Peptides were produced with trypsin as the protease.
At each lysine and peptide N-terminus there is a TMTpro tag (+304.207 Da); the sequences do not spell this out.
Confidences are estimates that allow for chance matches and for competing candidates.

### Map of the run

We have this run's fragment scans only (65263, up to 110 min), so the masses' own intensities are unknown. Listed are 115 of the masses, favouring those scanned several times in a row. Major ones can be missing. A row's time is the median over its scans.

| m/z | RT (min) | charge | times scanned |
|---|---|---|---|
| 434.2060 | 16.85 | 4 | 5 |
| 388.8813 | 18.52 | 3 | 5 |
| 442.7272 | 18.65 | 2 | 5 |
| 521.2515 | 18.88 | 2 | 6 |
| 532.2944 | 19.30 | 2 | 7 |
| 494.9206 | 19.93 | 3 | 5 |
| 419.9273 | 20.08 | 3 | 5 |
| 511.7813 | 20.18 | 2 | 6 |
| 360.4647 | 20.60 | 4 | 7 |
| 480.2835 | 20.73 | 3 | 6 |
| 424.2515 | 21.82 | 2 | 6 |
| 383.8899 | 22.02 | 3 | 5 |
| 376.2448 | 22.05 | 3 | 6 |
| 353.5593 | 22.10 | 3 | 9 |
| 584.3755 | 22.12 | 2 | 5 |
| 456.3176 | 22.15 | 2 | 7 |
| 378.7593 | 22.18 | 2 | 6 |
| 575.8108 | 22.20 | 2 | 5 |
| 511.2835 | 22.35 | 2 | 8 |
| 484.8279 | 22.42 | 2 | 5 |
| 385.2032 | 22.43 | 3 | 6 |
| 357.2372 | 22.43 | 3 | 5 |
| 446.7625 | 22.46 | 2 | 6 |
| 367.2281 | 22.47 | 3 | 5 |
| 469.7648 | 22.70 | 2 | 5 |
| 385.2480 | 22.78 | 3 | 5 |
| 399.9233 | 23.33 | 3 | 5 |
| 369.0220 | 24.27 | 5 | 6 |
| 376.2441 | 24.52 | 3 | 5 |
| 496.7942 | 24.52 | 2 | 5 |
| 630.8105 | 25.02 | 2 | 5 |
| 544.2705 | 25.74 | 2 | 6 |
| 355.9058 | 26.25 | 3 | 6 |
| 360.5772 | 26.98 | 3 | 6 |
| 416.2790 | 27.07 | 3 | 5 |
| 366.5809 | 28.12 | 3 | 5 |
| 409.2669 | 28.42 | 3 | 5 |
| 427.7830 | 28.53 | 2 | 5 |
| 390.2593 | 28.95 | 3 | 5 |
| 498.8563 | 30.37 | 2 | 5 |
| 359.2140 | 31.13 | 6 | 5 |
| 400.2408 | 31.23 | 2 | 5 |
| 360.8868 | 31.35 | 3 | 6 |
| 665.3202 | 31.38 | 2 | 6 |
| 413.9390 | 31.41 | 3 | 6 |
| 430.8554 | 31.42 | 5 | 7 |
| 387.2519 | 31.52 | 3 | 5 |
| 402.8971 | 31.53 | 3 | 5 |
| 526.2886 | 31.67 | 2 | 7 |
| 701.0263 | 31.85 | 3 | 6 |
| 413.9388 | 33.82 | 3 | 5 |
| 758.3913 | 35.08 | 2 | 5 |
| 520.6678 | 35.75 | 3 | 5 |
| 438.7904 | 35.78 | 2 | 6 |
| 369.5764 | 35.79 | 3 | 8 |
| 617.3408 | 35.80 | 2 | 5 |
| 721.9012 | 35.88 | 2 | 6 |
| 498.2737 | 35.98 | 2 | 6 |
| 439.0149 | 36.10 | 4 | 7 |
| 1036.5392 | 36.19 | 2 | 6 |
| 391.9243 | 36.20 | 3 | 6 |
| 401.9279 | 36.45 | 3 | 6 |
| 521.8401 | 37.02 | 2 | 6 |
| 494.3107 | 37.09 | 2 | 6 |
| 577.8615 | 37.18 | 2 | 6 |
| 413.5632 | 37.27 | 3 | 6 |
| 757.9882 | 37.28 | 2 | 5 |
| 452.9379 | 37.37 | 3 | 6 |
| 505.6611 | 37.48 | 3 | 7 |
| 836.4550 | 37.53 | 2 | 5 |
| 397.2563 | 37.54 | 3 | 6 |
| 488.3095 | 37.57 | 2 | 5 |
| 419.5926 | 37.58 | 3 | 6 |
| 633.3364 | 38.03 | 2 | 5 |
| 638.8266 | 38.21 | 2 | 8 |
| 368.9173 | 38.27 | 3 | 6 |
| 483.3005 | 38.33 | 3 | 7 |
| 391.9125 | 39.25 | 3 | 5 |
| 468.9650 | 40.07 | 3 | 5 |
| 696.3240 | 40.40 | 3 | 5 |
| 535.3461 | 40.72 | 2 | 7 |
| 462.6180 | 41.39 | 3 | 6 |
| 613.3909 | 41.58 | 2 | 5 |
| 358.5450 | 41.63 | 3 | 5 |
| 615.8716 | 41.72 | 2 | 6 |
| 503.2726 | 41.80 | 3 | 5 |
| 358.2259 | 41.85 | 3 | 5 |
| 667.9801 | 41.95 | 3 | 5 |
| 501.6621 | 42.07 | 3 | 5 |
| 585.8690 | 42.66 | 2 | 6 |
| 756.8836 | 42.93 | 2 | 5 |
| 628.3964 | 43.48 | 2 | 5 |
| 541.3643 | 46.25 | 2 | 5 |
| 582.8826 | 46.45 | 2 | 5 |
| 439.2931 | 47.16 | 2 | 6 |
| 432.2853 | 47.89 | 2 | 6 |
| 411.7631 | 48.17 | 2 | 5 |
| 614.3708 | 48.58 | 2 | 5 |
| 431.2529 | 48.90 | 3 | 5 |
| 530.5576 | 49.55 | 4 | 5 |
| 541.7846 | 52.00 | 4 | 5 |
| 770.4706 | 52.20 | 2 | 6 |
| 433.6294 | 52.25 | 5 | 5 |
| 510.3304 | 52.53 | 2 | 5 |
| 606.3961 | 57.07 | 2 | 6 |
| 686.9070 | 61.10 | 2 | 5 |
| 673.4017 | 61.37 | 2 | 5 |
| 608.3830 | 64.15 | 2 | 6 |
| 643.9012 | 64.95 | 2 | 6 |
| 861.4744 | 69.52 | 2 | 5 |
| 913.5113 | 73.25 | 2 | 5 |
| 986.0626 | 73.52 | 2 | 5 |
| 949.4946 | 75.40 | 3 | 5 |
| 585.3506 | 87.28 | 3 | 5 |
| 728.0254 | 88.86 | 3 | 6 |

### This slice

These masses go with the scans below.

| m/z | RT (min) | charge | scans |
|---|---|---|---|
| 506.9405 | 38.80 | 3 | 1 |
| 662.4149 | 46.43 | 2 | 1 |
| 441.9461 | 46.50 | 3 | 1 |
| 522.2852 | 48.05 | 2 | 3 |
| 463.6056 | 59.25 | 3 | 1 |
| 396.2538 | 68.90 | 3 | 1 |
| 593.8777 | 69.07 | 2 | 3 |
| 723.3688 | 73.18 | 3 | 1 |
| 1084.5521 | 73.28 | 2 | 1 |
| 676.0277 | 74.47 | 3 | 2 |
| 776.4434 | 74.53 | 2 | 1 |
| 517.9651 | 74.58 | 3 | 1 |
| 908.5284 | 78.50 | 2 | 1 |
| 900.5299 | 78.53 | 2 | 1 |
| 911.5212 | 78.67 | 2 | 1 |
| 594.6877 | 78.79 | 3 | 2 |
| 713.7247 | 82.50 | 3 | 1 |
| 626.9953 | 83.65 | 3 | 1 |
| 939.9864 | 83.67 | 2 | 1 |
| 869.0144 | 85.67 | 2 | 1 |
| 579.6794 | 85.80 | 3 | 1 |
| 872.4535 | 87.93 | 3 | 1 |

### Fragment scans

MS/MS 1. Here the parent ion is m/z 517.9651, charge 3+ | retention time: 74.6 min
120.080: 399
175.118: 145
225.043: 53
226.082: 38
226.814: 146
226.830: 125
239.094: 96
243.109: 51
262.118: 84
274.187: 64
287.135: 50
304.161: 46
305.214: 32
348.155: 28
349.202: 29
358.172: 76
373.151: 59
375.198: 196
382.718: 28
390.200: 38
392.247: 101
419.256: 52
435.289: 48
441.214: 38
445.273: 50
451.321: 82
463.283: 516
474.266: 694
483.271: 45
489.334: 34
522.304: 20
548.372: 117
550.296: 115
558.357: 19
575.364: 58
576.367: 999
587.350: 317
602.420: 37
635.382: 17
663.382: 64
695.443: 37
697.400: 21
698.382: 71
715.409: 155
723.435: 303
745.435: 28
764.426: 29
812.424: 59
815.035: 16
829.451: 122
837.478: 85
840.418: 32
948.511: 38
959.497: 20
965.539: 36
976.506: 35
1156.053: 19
Best candidate: SALFNQIVAER (prob. 99%)
Interpreted peaks:
m/z 175.118: y1 +R
m/z 304.161: y2 +E
m/z 375.198: y3 +A
m/z 474.266: y4 +V
m/z 587.350: y5 +I
m/z 715.409: y6 +Q
m/z 829.451: y7 +N
m/z 392.247: b1 +S
m/z 463.283: b2 +A
m/z 576.367: b3 +L
m/z 723.435: b4 +F
m/z 837.478: b5 +N
m/z 965.539: b6 +Q
m/z 287.135: y2-17
m/z 358.172: y3-17
m/z 697.400: y6-18
m/z 698.382: y6-17
m/z 349.202: y6-18^2
m/z 812.424: y7-17
m/z 959.497: y8-17
m/z 445.273: b2-18
m/z 558.357: b3-18
m/z 948.511: b6-17
m/z 435.289: a2
m/z 548.372: a3
m/z 695.443: a4
m/z 243.109: internal NQ
m/z 262.118: internal FN
m/z 120.080: imm F
m/z 305.214: cleaved tag

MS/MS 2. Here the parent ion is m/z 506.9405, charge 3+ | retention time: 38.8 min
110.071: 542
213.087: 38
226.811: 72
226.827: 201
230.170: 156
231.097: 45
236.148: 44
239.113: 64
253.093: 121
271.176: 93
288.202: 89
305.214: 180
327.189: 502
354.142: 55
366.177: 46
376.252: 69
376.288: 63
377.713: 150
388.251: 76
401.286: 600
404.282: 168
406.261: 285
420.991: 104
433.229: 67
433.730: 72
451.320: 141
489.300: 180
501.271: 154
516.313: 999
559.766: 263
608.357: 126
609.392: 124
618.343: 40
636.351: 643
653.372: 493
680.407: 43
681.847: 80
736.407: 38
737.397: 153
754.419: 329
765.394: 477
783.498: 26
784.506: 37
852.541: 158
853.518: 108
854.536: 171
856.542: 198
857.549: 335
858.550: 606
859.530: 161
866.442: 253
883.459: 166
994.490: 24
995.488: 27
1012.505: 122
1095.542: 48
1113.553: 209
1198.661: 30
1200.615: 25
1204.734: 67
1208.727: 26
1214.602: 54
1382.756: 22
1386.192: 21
Best candidate: TTEETHDIIR (prob. 99%)
Interpreted peaks:
m/z 288.202: y2 +IR
m/z 401.286: y3 +I
m/z 516.313: y4 +D
m/z 653.372: y5 +H
m/z 327.189: y5^2
m/z 754.419: y6 +T
m/z 377.713: y6^2
m/z 883.459: y7 +E
m/z 1012.505: y8 +E
m/z 1113.553: y9 +T
m/z 406.261: b1 +T
m/z 636.351: b3 +TE
m/z 765.394: b4 +E
m/z 866.442: b5 +T
m/z 559.766: b7^2 +HD
m/z 271.176: y2-17
m/z 736.407: y6-18
m/z 737.397: y6-17
m/z 433.229: y7-18^2
m/z 994.490: y8-18
m/z 1095.542: y9-18
m/z 489.300: b2-18
m/z 618.343: b3-18
m/z 608.357: a3
m/z 213.087: internal TE-18
m/z 231.097: internal TE
m/z 239.113: internal TH
m/z 253.093: internal HD
m/z 354.142: internal THD
m/z 366.177: internal HDI
m/z 110.071: imm H
m/z 305.214: cleaved tag
m/z 433.730: y7-18^2 isotope
m/z 995.488: y8-18 isotope

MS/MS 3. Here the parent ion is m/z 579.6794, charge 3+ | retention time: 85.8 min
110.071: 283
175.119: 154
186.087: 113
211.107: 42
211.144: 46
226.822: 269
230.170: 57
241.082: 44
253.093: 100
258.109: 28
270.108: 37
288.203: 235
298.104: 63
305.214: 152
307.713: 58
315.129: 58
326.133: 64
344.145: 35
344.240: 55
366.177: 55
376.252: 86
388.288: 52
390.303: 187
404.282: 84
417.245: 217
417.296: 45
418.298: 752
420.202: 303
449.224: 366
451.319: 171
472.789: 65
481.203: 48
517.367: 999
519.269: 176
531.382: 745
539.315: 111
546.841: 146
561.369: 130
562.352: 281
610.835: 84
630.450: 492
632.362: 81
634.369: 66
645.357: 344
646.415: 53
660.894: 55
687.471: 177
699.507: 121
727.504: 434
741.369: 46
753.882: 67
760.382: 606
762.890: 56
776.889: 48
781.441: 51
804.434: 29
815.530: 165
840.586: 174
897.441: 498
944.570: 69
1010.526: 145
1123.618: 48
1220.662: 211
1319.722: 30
Best candidate: IVPLIHDIDELR (prob. 99%)
Interpreted peaks:
m/z 175.119: y1 +R
m/z 288.203: y2 +L
m/z 417.245: y3 +E
m/z 645.357: y5 +ID
m/z 760.382: y6 +D
m/z 897.441: y7 +H
m/z 449.224: y7^2
m/z 1010.526: y8 +I
m/z 1123.618: y9 +L
m/z 1220.662: y10 +P
m/z 610.835: y10^2
m/z 1319.722: y11 +V
m/z 418.298: b1 +I
m/z 517.367: b2 +V
m/z 727.504: b4 +PL
m/z 840.586: b5 +I
m/z 546.841: b7^2 +HD
m/z 660.894: b9^2 +ID
m/z 390.303: a1
m/z 699.507: a4
m/z 211.144: internal PL
m/z 253.093: internal HD
m/z 344.145: internal DID
m/z 366.177: internal IHD
m/z 481.203: internal HDID
m/z 110.071: imm H
m/z 305.214: cleaved tag

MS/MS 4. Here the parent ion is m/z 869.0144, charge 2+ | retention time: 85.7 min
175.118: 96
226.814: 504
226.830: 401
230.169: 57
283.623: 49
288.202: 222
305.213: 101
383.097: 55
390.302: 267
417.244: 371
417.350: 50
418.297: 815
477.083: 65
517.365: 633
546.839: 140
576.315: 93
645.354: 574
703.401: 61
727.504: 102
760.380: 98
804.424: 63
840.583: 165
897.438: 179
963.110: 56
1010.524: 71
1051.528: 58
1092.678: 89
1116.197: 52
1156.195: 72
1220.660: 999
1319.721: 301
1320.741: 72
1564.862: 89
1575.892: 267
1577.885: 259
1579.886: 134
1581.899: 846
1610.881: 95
Same neutral mass as scan 3, in a different charge state and at about the same time. The peaks in common include that scan's y2, y3, y5, y6, y7, y8, y10 and y11.
Best candidate: IVPLIHDIDELR (prob. 99%)
Interpreted peaks:
m/z 175.118: y1 +R
m/z 288.202: y2 +L
m/z 417.244: y3 +E
m/z 645.354: y5 +ID
m/z 760.380: y6 +D
m/z 897.438: y7 +H
m/z 1010.524: y8 +I
m/z 1220.660: y10 +PL
m/z 1319.721: y11 +V
m/z 418.297: b1 +I
m/z 517.365: b2 +V
m/z 727.504: b4 +PL
m/z 840.583: b5 +I
m/z 1092.678: b7 +HD
m/z 546.839: b7^2
m/z 390.302: a1
m/z 576.315: internal PLIHD
m/z 305.213: cleaved tag

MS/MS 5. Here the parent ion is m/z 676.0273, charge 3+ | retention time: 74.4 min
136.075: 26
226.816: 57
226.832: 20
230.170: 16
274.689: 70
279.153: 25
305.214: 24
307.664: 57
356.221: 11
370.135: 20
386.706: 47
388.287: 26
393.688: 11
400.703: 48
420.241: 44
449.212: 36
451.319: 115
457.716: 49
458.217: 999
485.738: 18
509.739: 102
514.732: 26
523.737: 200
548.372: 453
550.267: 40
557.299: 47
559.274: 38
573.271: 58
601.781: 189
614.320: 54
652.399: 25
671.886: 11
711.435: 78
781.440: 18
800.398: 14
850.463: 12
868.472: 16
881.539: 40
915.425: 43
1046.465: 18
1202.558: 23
Best candidate: DHGWDMVGLYPK (prob. 99%)
Interpreted peaks:
m/z 451.319: y1 +K
m/z 548.372: y2 +P
m/z 274.689: y2^2
m/z 711.435: y3 +Y
m/z 356.221: y3^2
m/z 881.539: y5 +GL
m/z 420.241: b1 +D
m/z 557.299: b2 +H
m/z 279.153: b2^2
m/z 614.320: b3 +G
m/z 307.664: b3^2
m/z 800.398: b4 +W
m/z 400.703: b4^2
m/z 915.425: b5 +D
m/z 458.217: b5^2
m/z 1046.465: b6 +M
m/z 523.737: b6^2
m/z 573.271: b7^2 +V
m/z 1202.558: b8 +G
m/z 601.781: b8^2
m/z 449.212: b5-18^2
m/z 514.732: b6-18^2
m/z 136.075: imm Y
m/z 305.214: cleaved tag

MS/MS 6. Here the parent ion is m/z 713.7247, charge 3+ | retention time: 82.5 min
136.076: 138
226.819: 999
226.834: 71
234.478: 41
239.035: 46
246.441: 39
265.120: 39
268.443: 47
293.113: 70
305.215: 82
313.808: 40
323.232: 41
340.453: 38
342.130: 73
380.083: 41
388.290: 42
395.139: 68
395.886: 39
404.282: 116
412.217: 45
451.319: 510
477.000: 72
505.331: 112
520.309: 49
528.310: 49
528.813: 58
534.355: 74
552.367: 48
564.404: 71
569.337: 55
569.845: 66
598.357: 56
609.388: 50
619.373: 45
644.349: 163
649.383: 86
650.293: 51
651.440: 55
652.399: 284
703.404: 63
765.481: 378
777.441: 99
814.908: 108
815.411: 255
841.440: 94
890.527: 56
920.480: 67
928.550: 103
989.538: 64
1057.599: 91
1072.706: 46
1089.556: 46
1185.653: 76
Best candidate: VTFIYEQIQDM[+15.9949]K (prob. 99%)
Interpreted peaks:
m/z 451.319: y1 +K
m/z 598.357: y2 +M[+15.9949]
m/z 841.440: y4 +QD
m/z 404.282: b1 +V
m/z 505.331: b2 +T
m/z 652.399: b3 +F
m/z 765.481: b4 +I
m/z 928.550: b5 +Y
m/z 1057.599: b6 +E
m/z 1185.653: b7 +Q
m/z 534.355: y2-64
m/z 649.383: y3-64
m/z 777.441: y4-64
m/z 412.217: y4-18^2
m/z 890.527: y5-64
m/z 136.076: imm Y
m/z 305.215: cleaved tag

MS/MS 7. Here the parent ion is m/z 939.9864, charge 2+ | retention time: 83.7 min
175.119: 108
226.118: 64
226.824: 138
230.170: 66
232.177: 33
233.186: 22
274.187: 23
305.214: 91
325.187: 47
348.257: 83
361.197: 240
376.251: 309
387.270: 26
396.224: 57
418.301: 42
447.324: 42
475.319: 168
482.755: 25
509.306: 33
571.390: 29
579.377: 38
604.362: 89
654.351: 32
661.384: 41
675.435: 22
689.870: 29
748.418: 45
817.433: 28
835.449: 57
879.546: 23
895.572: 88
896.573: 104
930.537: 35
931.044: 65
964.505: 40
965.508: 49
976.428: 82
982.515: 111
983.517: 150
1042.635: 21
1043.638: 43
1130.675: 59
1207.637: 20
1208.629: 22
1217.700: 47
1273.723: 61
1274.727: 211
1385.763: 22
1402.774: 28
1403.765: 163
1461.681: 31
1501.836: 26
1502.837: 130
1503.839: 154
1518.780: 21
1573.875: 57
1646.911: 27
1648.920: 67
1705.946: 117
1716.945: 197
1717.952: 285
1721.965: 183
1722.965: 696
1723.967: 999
Best candidate: IGLSLDGGMSPADWR (prob. 90%)
Interpreted peaks:
m/z 175.119: y1 +R
m/z 361.197: y2 +W
m/z 976.428: y9
m/z 1461.681: y14
m/z 418.301: b1 +I
m/z 475.319: b2 +G
m/z 675.435: b4 +LS
m/z 1403.765: b12
m/z 1518.780: b13 +D
m/z 447.324: a2
m/z 305.214: cleaved tag
Probably mixed in: AVEGSSFPQVALLVR/2 at m/z 939.04, with y2 274.187, y3 387.270, y5 571.390, b3 604.362, b4 661.384, b5 748.418, b6 835.449, y8 895.572, b7 982.515, y9 1042.635, y12 1273.723, y13 1402.774, y14 1501.836

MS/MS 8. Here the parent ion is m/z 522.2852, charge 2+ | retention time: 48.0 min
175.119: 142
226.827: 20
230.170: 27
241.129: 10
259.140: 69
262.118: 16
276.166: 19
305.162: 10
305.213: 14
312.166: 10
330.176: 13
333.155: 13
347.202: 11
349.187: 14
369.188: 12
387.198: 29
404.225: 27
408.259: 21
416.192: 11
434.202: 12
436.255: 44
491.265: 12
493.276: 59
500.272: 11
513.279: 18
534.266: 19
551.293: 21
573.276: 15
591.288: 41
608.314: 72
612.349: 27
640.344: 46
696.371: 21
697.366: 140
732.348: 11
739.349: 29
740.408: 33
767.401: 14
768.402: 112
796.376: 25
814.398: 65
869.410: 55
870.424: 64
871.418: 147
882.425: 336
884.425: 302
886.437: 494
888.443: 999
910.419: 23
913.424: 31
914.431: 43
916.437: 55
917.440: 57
Best candidate: MGFGATR (prob. 99%)
Interpreted peaks:
m/z 175.119: y1 +R
m/z 276.166: y2 +T
m/z 347.202: y3 +A
m/z 404.225: y4 +G
m/z 551.293: y5 +F
m/z 608.314: y6 +G
m/z 436.255: b1 +M
m/z 493.276: b2 +G
m/z 640.344: b3 +F
m/z 697.366: b4 +G
m/z 768.402: b5 +A
m/z 259.140: y2-17
m/z 330.176: y3-17
m/z 387.198: y4-17
m/z 534.266: y5-17
m/z 591.288: y6-17
m/z 408.259: a1
m/z 612.349: a3
m/z 740.408: a5
m/z 513.279: parent-18^2
m/z 262.118: internal GFG
m/z 333.155: internal GFGA
m/z 305.213: cleaved tag

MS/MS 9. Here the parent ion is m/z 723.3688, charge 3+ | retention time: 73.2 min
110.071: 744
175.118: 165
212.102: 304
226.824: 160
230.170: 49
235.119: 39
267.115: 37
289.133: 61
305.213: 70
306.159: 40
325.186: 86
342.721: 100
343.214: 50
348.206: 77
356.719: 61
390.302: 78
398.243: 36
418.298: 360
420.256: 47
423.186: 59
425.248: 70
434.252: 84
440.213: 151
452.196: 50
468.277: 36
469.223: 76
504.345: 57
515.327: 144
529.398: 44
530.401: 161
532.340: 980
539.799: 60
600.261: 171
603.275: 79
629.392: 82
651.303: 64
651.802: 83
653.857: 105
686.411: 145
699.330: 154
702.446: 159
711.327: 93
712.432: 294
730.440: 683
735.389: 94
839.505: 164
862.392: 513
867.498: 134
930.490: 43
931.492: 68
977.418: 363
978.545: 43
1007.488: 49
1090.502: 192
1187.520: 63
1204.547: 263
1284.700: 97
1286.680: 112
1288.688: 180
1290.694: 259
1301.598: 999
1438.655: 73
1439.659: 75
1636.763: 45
Best candidate: LNPTHPNIDYVMYMR (prob. 99%)
Interpreted peaks:
m/z 175.118: y1 +R
m/z 306.159: y2 +M
m/z 469.223: y3 +Y
m/z 600.261: y4 +M
m/z 699.330: y5 +V
m/z 862.392: y6 +Y
m/z 977.418: y7 +D
m/z 1090.502: y8 +I
m/z 1204.547: y9 +N
m/z 1301.598: y10 +P
m/z 651.303: y10^2
m/z 1438.655: y11 +H
m/z 1636.763: y13 +PT
m/z 418.298: b1 +L
m/z 532.340: b2 +N
m/z 629.392: b3 +P
m/z 730.440: b4 +T
m/z 867.498: b5 +H
m/z 434.252: b5^2
m/z 539.799: b7^2 +PN
m/z 653.857: b9^2 +ID
m/z 735.389: b10^2 +Y
m/z 289.133: y2-17
m/z 452.196: y3-17
m/z 423.186: y6-17^2
m/z 1187.520: y9-17
m/z 712.432: b4-18
m/z 425.248: b5-18^2
m/z 1288.688: b9-18
m/z 390.302: a1
m/z 504.345: a2
m/z 702.446: a4
m/z 839.505: a5
m/z 212.102: internal NP
m/z 235.119: internal HP
m/z 325.186: internal PNI
m/z 440.213: internal PNID
m/z 603.275: internal PNIDY
m/z 110.071: imm H
m/z 305.213: cleaved tag
m/z 651.802: y10^2 isotope
m/z 1439.659: y11 isotope

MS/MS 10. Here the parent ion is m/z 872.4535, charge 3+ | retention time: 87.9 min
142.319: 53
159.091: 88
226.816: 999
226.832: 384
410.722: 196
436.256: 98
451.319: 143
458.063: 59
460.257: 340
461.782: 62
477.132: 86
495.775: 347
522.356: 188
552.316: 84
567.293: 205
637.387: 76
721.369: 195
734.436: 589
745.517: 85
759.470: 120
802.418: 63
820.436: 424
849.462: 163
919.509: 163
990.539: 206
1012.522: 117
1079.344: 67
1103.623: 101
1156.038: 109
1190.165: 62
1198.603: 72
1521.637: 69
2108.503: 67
Best candidate: MMPGVVALGEGAWYDPDAK (prob. 99%)
Interpreted peaks:
m/z 451.319: y1 +K
m/z 522.356: y2 +A
m/z 637.387: y3 +D
m/z 734.436: y4 +P
m/z 849.462: y5 +D
m/z 1012.522: y6 +Y
m/z 1198.603: y7 +W
m/z 436.256: b1 +M
m/z 567.293: b2 +M
m/z 721.369: b4 +PG
m/z 820.436: b5 +V
m/z 919.509: b6 +V
m/z 990.539: b7 +A
m/z 1103.623: b8 +L
m/z 802.418: b5-18
m/z 159.091: imm W

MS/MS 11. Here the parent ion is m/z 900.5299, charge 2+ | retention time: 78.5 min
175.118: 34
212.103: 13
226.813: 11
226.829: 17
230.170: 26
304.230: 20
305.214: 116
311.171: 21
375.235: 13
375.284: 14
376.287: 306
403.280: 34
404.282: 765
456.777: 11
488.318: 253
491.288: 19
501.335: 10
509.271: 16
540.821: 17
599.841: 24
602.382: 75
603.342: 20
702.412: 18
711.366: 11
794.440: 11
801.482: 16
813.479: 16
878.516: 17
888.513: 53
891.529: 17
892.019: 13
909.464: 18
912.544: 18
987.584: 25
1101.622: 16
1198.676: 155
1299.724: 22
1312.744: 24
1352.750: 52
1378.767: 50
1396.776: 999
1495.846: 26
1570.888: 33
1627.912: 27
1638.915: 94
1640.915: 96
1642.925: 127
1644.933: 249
Best candidate: VPTPNVSVVDLTVR (prob. 99%)
Interpreted peaks:
m/z 175.118: y1 +R
m/z 375.235: y3 +TV
m/z 488.318: y4 +L
m/z 603.342: y5 +D
m/z 702.412: y6 +V
m/z 801.482: y7 +V
m/z 888.513: y8 +S
m/z 987.584: y9 +V
m/z 1101.622: y10 +N
m/z 1198.676: y11 +P
m/z 599.841: y11^2
m/z 1299.724: y12 +T
m/z 1396.776: y13 +P
m/z 404.282: b1 +V
m/z 501.335: b2 +P
m/z 602.382: b3 +T
m/z 813.479: b5 +PN
m/z 912.544: b6 +V
m/z 1312.744: b10
m/z 1378.767: y13-18
m/z 376.287: a1
m/z 891.529: parent-18^2
m/z 892.019: parent-17^2
m/z 212.103: internal PN
m/z 311.171: internal PNV
m/z 509.271: internal PTPNV
m/z 305.214: cleaved tag

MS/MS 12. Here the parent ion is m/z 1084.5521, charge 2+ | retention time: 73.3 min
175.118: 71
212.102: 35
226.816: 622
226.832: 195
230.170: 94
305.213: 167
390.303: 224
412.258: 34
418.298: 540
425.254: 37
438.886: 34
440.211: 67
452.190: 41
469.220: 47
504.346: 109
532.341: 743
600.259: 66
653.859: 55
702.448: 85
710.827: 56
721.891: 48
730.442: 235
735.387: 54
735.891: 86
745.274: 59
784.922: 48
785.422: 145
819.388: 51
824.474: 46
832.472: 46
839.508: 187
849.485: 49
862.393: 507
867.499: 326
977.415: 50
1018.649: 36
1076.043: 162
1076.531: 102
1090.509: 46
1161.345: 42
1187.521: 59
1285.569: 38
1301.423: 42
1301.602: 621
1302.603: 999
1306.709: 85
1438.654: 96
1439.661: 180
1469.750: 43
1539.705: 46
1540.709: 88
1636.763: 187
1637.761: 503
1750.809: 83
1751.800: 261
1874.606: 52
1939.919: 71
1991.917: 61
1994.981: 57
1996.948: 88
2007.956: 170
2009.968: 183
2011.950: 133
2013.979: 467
The same neutral mass as scan 9, at another charge and at about the same time. Recurring here: scan 9's y3, y4, y6, y7, y8, y10, y11 and y13.
Best candidate: LNPTHPNIDYVMYMR (prob. 99%)
Interpreted peaks:
m/z 175.118: y1 +R
m/z 469.220: y3 +YM
m/z 600.259: y4 +M
m/z 862.393: y6 +YV
m/z 977.415: y7 +D
m/z 1090.509: y8 +I
m/z 1301.602: y10 +PN
m/z 1438.654: y11 +H
m/z 1539.705: y12 +T
m/z 1636.763: y13 +P
m/z 1750.809: y14 +N
m/z 418.298: b1 +L
m/z 532.341: b2 +N
m/z 730.442: b4 +PT
m/z 867.499: b5 +H
m/z 1306.709: b9
m/z 653.859: b9^2
m/z 1469.750: b10 +Y
m/z 735.387: b10^2
m/z 784.922: b11^2 +V
m/z 452.190: y3-17
m/z 1187.521: y9-17
m/z 710.827: y11-18^2
m/z 849.485: b5-18
m/z 390.303: a1
m/z 504.346: a2
m/z 702.448: a4
m/z 839.508: a5
m/z 1076.043: parent-17^2
m/z 212.102: internal NP
m/z 440.211: internal PNID
m/z 305.213: cleaved tag
m/z 735.891: b10^2 isotope

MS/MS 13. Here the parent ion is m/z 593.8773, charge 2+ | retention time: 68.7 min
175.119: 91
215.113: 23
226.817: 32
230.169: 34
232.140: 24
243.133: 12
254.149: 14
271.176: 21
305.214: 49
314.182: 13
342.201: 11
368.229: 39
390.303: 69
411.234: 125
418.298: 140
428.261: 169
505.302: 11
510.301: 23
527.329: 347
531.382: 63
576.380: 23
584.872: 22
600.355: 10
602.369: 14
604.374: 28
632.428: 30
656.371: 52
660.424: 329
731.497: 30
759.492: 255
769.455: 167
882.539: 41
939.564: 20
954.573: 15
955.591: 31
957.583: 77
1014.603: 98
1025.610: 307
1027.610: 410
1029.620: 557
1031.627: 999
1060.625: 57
Best candidate: ILEVPVGR (prob. 99%)
Interpreted peaks:
m/z 175.119: y1 +R
m/z 232.140: y2 +G
m/z 428.261: y4 +PV
m/z 527.329: y5 +V
m/z 656.371: y6 +E
m/z 769.455: y7 +L
m/z 418.298: b1 +I
m/z 531.382: b2 +L
m/z 660.424: b3 +E
m/z 759.492: b4 +V
m/z 215.113: y2-17
m/z 314.182: y3-17
m/z 411.234: y4-17
m/z 510.301: y5-17
m/z 390.303: a1
m/z 632.428: a3
m/z 731.497: a4
m/z 584.872: parent-18^2
m/z 254.149: internal PVG
m/z 342.201: internal LEV
m/z 305.214: cleaved tag

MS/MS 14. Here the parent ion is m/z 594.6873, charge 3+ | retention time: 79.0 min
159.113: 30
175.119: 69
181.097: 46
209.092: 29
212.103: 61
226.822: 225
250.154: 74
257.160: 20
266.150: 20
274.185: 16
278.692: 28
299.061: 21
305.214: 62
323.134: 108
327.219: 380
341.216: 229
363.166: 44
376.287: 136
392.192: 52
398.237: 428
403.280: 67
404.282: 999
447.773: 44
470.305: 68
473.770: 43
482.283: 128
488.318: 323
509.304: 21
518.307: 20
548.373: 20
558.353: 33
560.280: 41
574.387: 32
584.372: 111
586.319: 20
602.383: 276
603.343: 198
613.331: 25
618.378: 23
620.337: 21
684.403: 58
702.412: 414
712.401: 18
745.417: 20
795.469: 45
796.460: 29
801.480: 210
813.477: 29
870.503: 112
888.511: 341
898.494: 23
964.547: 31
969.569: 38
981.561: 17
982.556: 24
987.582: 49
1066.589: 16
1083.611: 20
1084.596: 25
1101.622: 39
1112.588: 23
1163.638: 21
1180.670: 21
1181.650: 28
Best candidate: VPT[-18.0106]PNVSVVDLTVR (prob. 30%); none of these (prob. 70%)
Interpreted peaks:
m/z 175.119: y1 +R
m/z 274.185: y2 +V
m/z 488.318: y4 +LT
m/z 603.343: y5 +D
m/z 702.412: y6 +V
m/z 801.480: y7 +V
m/z 888.511: y8 +S
m/z 987.582: y9 +V
m/z 1101.622: y10 +N
m/z 404.282: b1 +V
m/z 584.372: b3 +PT[-18.0106]
m/z 795.469: b5 +PN
m/z 981.561: b7 +VS
m/z 257.160: y2-17
m/z 470.305: y4-18
m/z 586.319: y5-17
m/z 684.403: y6-18
m/z 870.503: y8-18
m/z 969.569: y9-18
m/z 1083.611: y10-18
m/z 1084.596: y10-17
m/z 1180.670: y11-18
m/z 1181.650: y11-17
m/z 964.547: b7-17
m/z 376.287: a1
m/z 181.097: internal PT[-18.0106]
m/z 212.103: internal PN
m/z 392.192: internal PT[-18.0106]PN
m/z 305.214: cleaved tag

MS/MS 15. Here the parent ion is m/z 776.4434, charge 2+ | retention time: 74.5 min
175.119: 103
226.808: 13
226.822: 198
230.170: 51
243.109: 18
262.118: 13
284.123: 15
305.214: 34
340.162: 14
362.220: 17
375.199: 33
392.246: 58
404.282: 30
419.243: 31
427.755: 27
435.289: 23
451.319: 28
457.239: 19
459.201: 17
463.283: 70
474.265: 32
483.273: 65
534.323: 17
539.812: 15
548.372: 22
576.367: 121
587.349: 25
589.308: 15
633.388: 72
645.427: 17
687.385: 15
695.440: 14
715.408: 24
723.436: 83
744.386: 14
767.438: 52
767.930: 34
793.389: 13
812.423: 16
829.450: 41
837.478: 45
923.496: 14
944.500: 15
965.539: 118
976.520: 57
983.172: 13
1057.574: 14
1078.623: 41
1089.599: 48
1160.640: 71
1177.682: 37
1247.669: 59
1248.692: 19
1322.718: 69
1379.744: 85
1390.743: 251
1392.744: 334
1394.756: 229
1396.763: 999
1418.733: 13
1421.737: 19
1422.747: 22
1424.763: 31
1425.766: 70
Same neutral mass as scan 1, in a different charge state and at about the same time. The peaks in common include that scan's b5, b6, y1, y3, y4, y5, y6 and y7.
Best candidate: SALFNQIVAER (prob. 99%)
Interpreted peaks:
m/z 175.119: y1 +R
m/z 375.199: y3 +AE
m/z 474.265: y4 +V
m/z 587.349: y5 +I
m/z 715.408: y6 +Q
m/z 829.450: y7 +N
m/z 976.520: y8 +F
m/z 1089.599: y9 +L
m/z 1160.640: y10 +A
m/z 392.246: b1 +S
m/z 463.283: b2 +A
m/z 576.367: b3 +L
m/z 723.436: b4 +F
m/z 837.478: b5 +N
m/z 965.539: b6 +Q
m/z 1078.623: b7 +I
m/z 1177.682: b8 +V
m/z 457.239: y4-17
m/z 812.423: y7-17
m/z 435.289: a2
m/z 548.372: a3
m/z 695.440: a4
m/z 767.438: parent-18^2
m/z 767.930: parent-17^2
m/z 305.214: cleaved tag

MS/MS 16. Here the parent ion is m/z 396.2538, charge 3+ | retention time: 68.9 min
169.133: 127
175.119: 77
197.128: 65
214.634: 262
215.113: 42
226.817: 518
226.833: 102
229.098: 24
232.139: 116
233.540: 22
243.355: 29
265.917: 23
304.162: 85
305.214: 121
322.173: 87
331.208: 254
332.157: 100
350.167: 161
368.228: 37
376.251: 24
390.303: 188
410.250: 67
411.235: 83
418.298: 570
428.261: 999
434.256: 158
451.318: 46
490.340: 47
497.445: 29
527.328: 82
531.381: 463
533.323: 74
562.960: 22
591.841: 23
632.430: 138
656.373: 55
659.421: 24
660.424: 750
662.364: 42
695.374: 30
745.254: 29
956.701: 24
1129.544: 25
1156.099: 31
Same neutral mass as scan 13, at another charge and at about the same time. The peaks in common include that scan's b1, b2, b3, y1, y2, y4, y5 and y6.
Best candidate: ILEVPVGR (prob. 99%)
Interpreted peaks:
m/z 175.119: y1 +R
m/z 232.139: y2 +G
m/z 331.208: y3 +V
m/z 428.261: y4 +P
m/z 214.634: y4^2
m/z 527.328: y5 +V
m/z 656.373: y6 +E
m/z 418.298: b1 +I
m/z 531.381: b2 +L
m/z 660.424: b3 +E
m/z 215.113: y2-17
m/z 410.250: y4-18
m/z 411.235: y4-17
m/z 390.303: a1
m/z 632.430: a3
m/z 169.133: internal VP-28
m/z 197.128: internal VP
m/z 305.214: cleaved tag

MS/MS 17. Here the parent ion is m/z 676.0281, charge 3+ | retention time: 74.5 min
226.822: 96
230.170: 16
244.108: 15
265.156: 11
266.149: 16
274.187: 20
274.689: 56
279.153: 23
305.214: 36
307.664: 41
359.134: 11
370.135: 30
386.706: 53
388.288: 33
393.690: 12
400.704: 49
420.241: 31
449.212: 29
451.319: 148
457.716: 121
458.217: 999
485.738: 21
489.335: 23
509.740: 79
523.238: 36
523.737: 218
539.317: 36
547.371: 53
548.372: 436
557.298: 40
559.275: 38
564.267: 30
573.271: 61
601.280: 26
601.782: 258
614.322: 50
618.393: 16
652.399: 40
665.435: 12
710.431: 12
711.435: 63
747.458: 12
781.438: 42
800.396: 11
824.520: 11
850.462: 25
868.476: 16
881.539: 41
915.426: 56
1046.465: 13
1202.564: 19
The same precursor as scan 5 and at about the same time. Shared peaks include scan 5's b7^2, b8, b8^2, y1, y2, y2^2, y3 and y5.
Best candidate: DHGWDMVGLYPK (prob. 99%)
Interpreted peaks:
m/z 451.319: y1 +K
m/z 548.372: y2 +P
m/z 274.689: y2^2
m/z 711.435: y3 +Y
m/z 824.520: y4 +L
m/z 881.539: y5 +G
m/z 420.241: b1 +D
m/z 557.298: b2 +H
m/z 279.153: b2^2
m/z 614.322: b3 +G
m/z 307.664: b3^2
m/z 800.396: b4 +W
m/z 400.704: b4^2
m/z 915.426: b5 +D
m/z 458.217: b5^2
m/z 1046.465: b6 +M
m/z 523.737: b6^2
m/z 573.271: b7^2 +V
m/z 1202.564: b8 +G
m/z 601.782: b8^2
m/z 449.212: b5-18^2
m/z 564.267: b7-18^2
m/z 244.108: internal GW
m/z 359.134: internal GWD
m/z 305.214: cleaved tag

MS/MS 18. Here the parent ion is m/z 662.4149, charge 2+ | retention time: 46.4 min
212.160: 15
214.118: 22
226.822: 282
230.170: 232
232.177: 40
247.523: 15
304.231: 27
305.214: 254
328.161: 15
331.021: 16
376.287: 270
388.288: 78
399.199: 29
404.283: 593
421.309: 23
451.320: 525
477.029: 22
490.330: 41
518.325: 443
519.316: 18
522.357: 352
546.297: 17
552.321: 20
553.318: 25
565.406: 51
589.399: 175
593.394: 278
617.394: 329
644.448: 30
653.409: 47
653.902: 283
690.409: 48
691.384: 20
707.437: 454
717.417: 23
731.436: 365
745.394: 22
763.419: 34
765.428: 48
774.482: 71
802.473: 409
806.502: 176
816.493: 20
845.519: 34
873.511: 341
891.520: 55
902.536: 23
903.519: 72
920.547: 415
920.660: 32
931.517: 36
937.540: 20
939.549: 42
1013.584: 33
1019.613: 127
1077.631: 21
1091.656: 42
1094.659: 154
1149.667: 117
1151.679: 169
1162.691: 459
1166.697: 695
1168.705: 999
Best candidate: VNVNAAK (prob. 99%)
Interpreted peaks:
m/z 451.320: y1 +K
m/z 522.357: y2 +A
m/z 593.394: y3 +A
m/z 707.437: y4 +N
m/z 806.502: y5 +V
m/z 920.547: y6 +N
m/z 404.283: b1 +V
m/z 518.325: b2 +N
m/z 617.394: b3 +V
m/z 731.436: b4 +N
m/z 802.473: b5 +A
m/z 873.511: b6 +A
m/z 690.409: y4-17
m/z 903.519: y6-17
m/z 376.287: a1
m/z 490.330: a2
m/z 589.399: a3
m/z 774.482: a5
m/z 845.519: a6
m/z 653.409: parent-18^2
m/z 653.902: parent-17^2
m/z 214.118: internal NV
m/z 328.161: internal NVN
m/z 399.199: internal NVNA
m/z 305.214: cleaved tag

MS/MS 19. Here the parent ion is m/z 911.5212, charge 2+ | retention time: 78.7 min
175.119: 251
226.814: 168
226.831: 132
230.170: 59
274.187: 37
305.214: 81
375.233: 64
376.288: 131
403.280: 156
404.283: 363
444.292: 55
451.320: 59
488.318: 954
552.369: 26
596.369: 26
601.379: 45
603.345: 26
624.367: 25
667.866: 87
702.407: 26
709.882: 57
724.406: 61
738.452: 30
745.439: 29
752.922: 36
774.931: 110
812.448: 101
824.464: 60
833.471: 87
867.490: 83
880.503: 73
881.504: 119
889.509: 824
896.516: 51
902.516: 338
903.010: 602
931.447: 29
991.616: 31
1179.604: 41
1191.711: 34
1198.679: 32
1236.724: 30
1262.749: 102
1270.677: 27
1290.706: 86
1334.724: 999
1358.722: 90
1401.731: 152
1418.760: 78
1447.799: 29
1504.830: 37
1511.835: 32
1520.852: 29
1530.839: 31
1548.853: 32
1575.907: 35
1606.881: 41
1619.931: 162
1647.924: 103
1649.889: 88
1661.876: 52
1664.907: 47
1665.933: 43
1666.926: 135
Best candidate: no peptide assigned

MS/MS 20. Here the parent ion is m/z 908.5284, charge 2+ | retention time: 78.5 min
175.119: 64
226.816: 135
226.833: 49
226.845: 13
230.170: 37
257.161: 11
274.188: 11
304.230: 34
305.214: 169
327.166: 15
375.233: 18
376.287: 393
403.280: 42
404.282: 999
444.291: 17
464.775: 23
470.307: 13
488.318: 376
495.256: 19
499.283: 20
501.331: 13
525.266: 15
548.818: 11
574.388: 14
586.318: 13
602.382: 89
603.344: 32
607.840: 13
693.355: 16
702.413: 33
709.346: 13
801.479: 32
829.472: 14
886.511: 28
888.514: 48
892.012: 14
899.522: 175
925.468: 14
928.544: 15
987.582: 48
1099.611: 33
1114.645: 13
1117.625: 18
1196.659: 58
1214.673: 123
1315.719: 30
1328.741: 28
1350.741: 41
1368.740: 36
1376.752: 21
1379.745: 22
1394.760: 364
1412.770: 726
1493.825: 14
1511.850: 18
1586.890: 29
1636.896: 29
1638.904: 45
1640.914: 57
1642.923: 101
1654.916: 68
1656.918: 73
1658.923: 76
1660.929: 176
Compared with scan 11, the neutral mass is about 16.00 Da heavier. Recurring here: scan 11's y1, y3, y4, y5, y6, y7, y8 and y9. Moved by the same mass, divided by the ion's charge: that scan's b5 to 829.472, b6 to 928.544, b10 to 1328.741, y11 to 1214.673, y11^2 to 607.840.
Best candidate: VPTP[+15.9949]NVSVVDLTVR (prob. 50%); none of these (prob. 50%)
Interpreted peaks:
m/z 175.119: y1 +R
m/z 274.188: y2 +V
m/z 375.233: y3 +T
m/z 488.318: y4 +L
m/z 603.344: y5 +D
m/z 702.413: y6 +V
m/z 801.479: y7 +V
m/z 888.514: y8 +S
m/z 987.582: y9 +V
m/z 1214.673: y11 +P[+15.9949]N
m/z 607.840: y11^2
m/z 1315.719: y12 +T
m/z 1412.770: y13 +P
m/z 404.282: b1 +V
m/z 501.331: b2 +P
m/z 602.382: b3 +T
m/z 829.472: b5 +P[+15.9949]N
m/z 928.544: b6 +V
m/z 1114.645: b8 +SV
m/z 1328.741: b10 +VD
m/z 257.161: y2-17
m/z 470.307: y4-18
m/z 586.318: y5-17
m/z 1196.659: y11-18
m/z 1394.760: y13-18
m/z 376.287: a1
m/z 574.388: a3
m/z 899.522: parent-18^2
m/z 327.166: internal P[+15.9949]NV
m/z 525.266: internal PTP[+15.9949]NV
m/z 305.214: cleaved tag

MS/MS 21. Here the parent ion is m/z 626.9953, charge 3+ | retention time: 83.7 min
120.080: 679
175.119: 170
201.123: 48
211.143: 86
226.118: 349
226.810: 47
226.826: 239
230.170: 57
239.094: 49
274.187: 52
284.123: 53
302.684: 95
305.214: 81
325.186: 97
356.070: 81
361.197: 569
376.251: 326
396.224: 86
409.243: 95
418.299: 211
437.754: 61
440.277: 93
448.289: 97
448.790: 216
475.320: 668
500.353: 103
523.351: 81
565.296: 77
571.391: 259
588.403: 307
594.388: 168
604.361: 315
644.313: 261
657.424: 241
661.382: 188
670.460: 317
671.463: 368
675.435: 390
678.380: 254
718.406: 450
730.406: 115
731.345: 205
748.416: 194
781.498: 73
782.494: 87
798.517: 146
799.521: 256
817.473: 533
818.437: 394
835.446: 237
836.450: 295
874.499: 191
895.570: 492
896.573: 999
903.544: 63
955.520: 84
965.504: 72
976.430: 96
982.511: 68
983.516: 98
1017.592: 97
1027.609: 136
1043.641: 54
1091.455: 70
Same neutral mass as scan 7, at another charge and at about the same time. The peaks in common include that scan's b1, b2, b4, y1, y2 and y9.
Best candidate: IGLSLDGGMSPADWR (prob. 99%)
Interpreted peaks:
m/z 175.119: y1 +R
m/z 361.197: y2 +W
m/z 644.313: y5 +PAD
m/z 731.345: y6 +S
m/z 976.430: y9 +GGM
m/z 1091.455: y10 +D
m/z 418.299: b1 +I
m/z 475.320: b2 +G
m/z 588.403: b3 +L
m/z 675.435: b4 +S
m/z 903.544: b6 +LD
m/z 1017.592: b8 +GG
m/z 657.424: b4-18
m/z 284.123: internal PAD
m/z 305.214: cleaved tag
Probably mixed in: AVEGSSFPQVALLVR/3 at m/z 626.37, with y2 274.187, y4 500.353, y5 571.391, b3 604.361, b4 661.382, y6 670.460, b5 748.416, y7 798.517, b6 835.446, y8 895.570, b7 982.511

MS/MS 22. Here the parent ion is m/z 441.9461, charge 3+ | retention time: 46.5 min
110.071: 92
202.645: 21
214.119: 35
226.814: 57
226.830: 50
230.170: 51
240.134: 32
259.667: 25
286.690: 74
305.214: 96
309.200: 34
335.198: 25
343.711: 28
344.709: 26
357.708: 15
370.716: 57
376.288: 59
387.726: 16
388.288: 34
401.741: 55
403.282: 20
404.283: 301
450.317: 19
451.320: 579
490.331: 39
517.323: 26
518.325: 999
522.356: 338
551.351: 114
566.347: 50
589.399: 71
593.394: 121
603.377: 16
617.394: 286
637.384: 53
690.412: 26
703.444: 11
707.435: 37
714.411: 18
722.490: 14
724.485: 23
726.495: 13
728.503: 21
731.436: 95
The same neutral mass as scan 18, in a different charge state and at about the same time. Shared peaks include that scan's b1, b2, b3, b4, y1, y2, y3 and y4.
Best candidate: VNVNAAK (prob. 99%)
Interpreted peaks:
m/z 451.320: y1 +K
m/z 522.356: y2 +A
m/z 593.394: y3 +A
m/z 707.435: y4 +N
m/z 404.283: b1 +V
m/z 518.325: b2 +N
m/z 617.394: b3 +V
m/z 731.436: b4 +N
m/z 690.412: y4-17
m/z 714.411: b4-17
m/z 376.288: a1
m/z 490.331: a2
m/z 589.399: a3
m/z 703.444: a4
m/z 214.119: internal NV
m/z 305.214: cleaved tag

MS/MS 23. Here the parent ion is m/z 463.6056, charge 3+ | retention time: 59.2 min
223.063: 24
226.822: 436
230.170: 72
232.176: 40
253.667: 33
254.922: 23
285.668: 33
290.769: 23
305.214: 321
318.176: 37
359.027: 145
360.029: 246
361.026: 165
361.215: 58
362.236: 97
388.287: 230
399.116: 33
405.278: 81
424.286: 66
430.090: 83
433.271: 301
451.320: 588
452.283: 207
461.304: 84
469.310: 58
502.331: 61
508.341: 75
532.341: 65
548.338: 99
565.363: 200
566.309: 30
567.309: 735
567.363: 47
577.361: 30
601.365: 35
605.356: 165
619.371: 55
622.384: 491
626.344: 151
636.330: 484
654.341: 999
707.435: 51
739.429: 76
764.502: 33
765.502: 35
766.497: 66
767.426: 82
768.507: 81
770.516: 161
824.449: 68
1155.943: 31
Best candidate: FDSLGNK (prob. 99%)
Interpreted peaks:
m/z 451.320: y1 +K
m/z 565.363: y2 +N
m/z 622.384: y3 +G
m/z 452.283: b1 +F
m/z 567.309: b2 +D
m/z 654.341: b3 +S
m/z 767.426: b4 +L
m/z 824.449: b5 +G
m/z 548.338: y2-17
m/z 605.356: y3-17
m/z 636.330: b3-18
m/z 424.286: a1
m/z 626.344: a3
m/z 739.429: a4
m/z 305.214: cleaved tag

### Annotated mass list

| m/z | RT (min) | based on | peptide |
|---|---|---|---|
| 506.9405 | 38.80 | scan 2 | TTEETHDIIR |
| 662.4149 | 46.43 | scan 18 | VNVNAAK |
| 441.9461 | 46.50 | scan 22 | VNVNAAK |
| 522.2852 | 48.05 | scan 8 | MGFGATR |
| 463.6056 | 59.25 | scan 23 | FDSLGNK |
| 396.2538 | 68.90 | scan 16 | ILEVPVGR |
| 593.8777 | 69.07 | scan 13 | ILEVPVGR |
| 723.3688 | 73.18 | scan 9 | LNPTHPNIDYVMYMR |
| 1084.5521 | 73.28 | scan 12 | LNPTHPNIDYVMYMR |
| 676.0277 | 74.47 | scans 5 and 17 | DHGWDMVGLYPK |
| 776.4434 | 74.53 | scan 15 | SALFNQIVAER |
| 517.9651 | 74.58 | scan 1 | SALFNQIVAER |
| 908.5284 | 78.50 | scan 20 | VPTP[+15.9949]NVSVVDLTVR (uncertain) |
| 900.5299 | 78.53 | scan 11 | VPTPNVSVVDLTVR |
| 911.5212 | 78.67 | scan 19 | not assigned |
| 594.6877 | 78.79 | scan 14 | VPT[-18.0106]PNVSVVDLTVR (only a guess) |
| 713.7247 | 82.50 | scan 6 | VTFIYEQIQDM[+15.9949]K |
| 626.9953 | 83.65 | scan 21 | IGLSLDGGMSPADWR |
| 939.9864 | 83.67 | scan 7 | IGLSLDGGMSPADWR |
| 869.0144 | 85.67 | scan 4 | IVPLIHDIDELR |
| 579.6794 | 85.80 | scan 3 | IVPLIHDIDELR |
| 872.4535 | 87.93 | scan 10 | MMPGVVALGEGAWYDPDAK |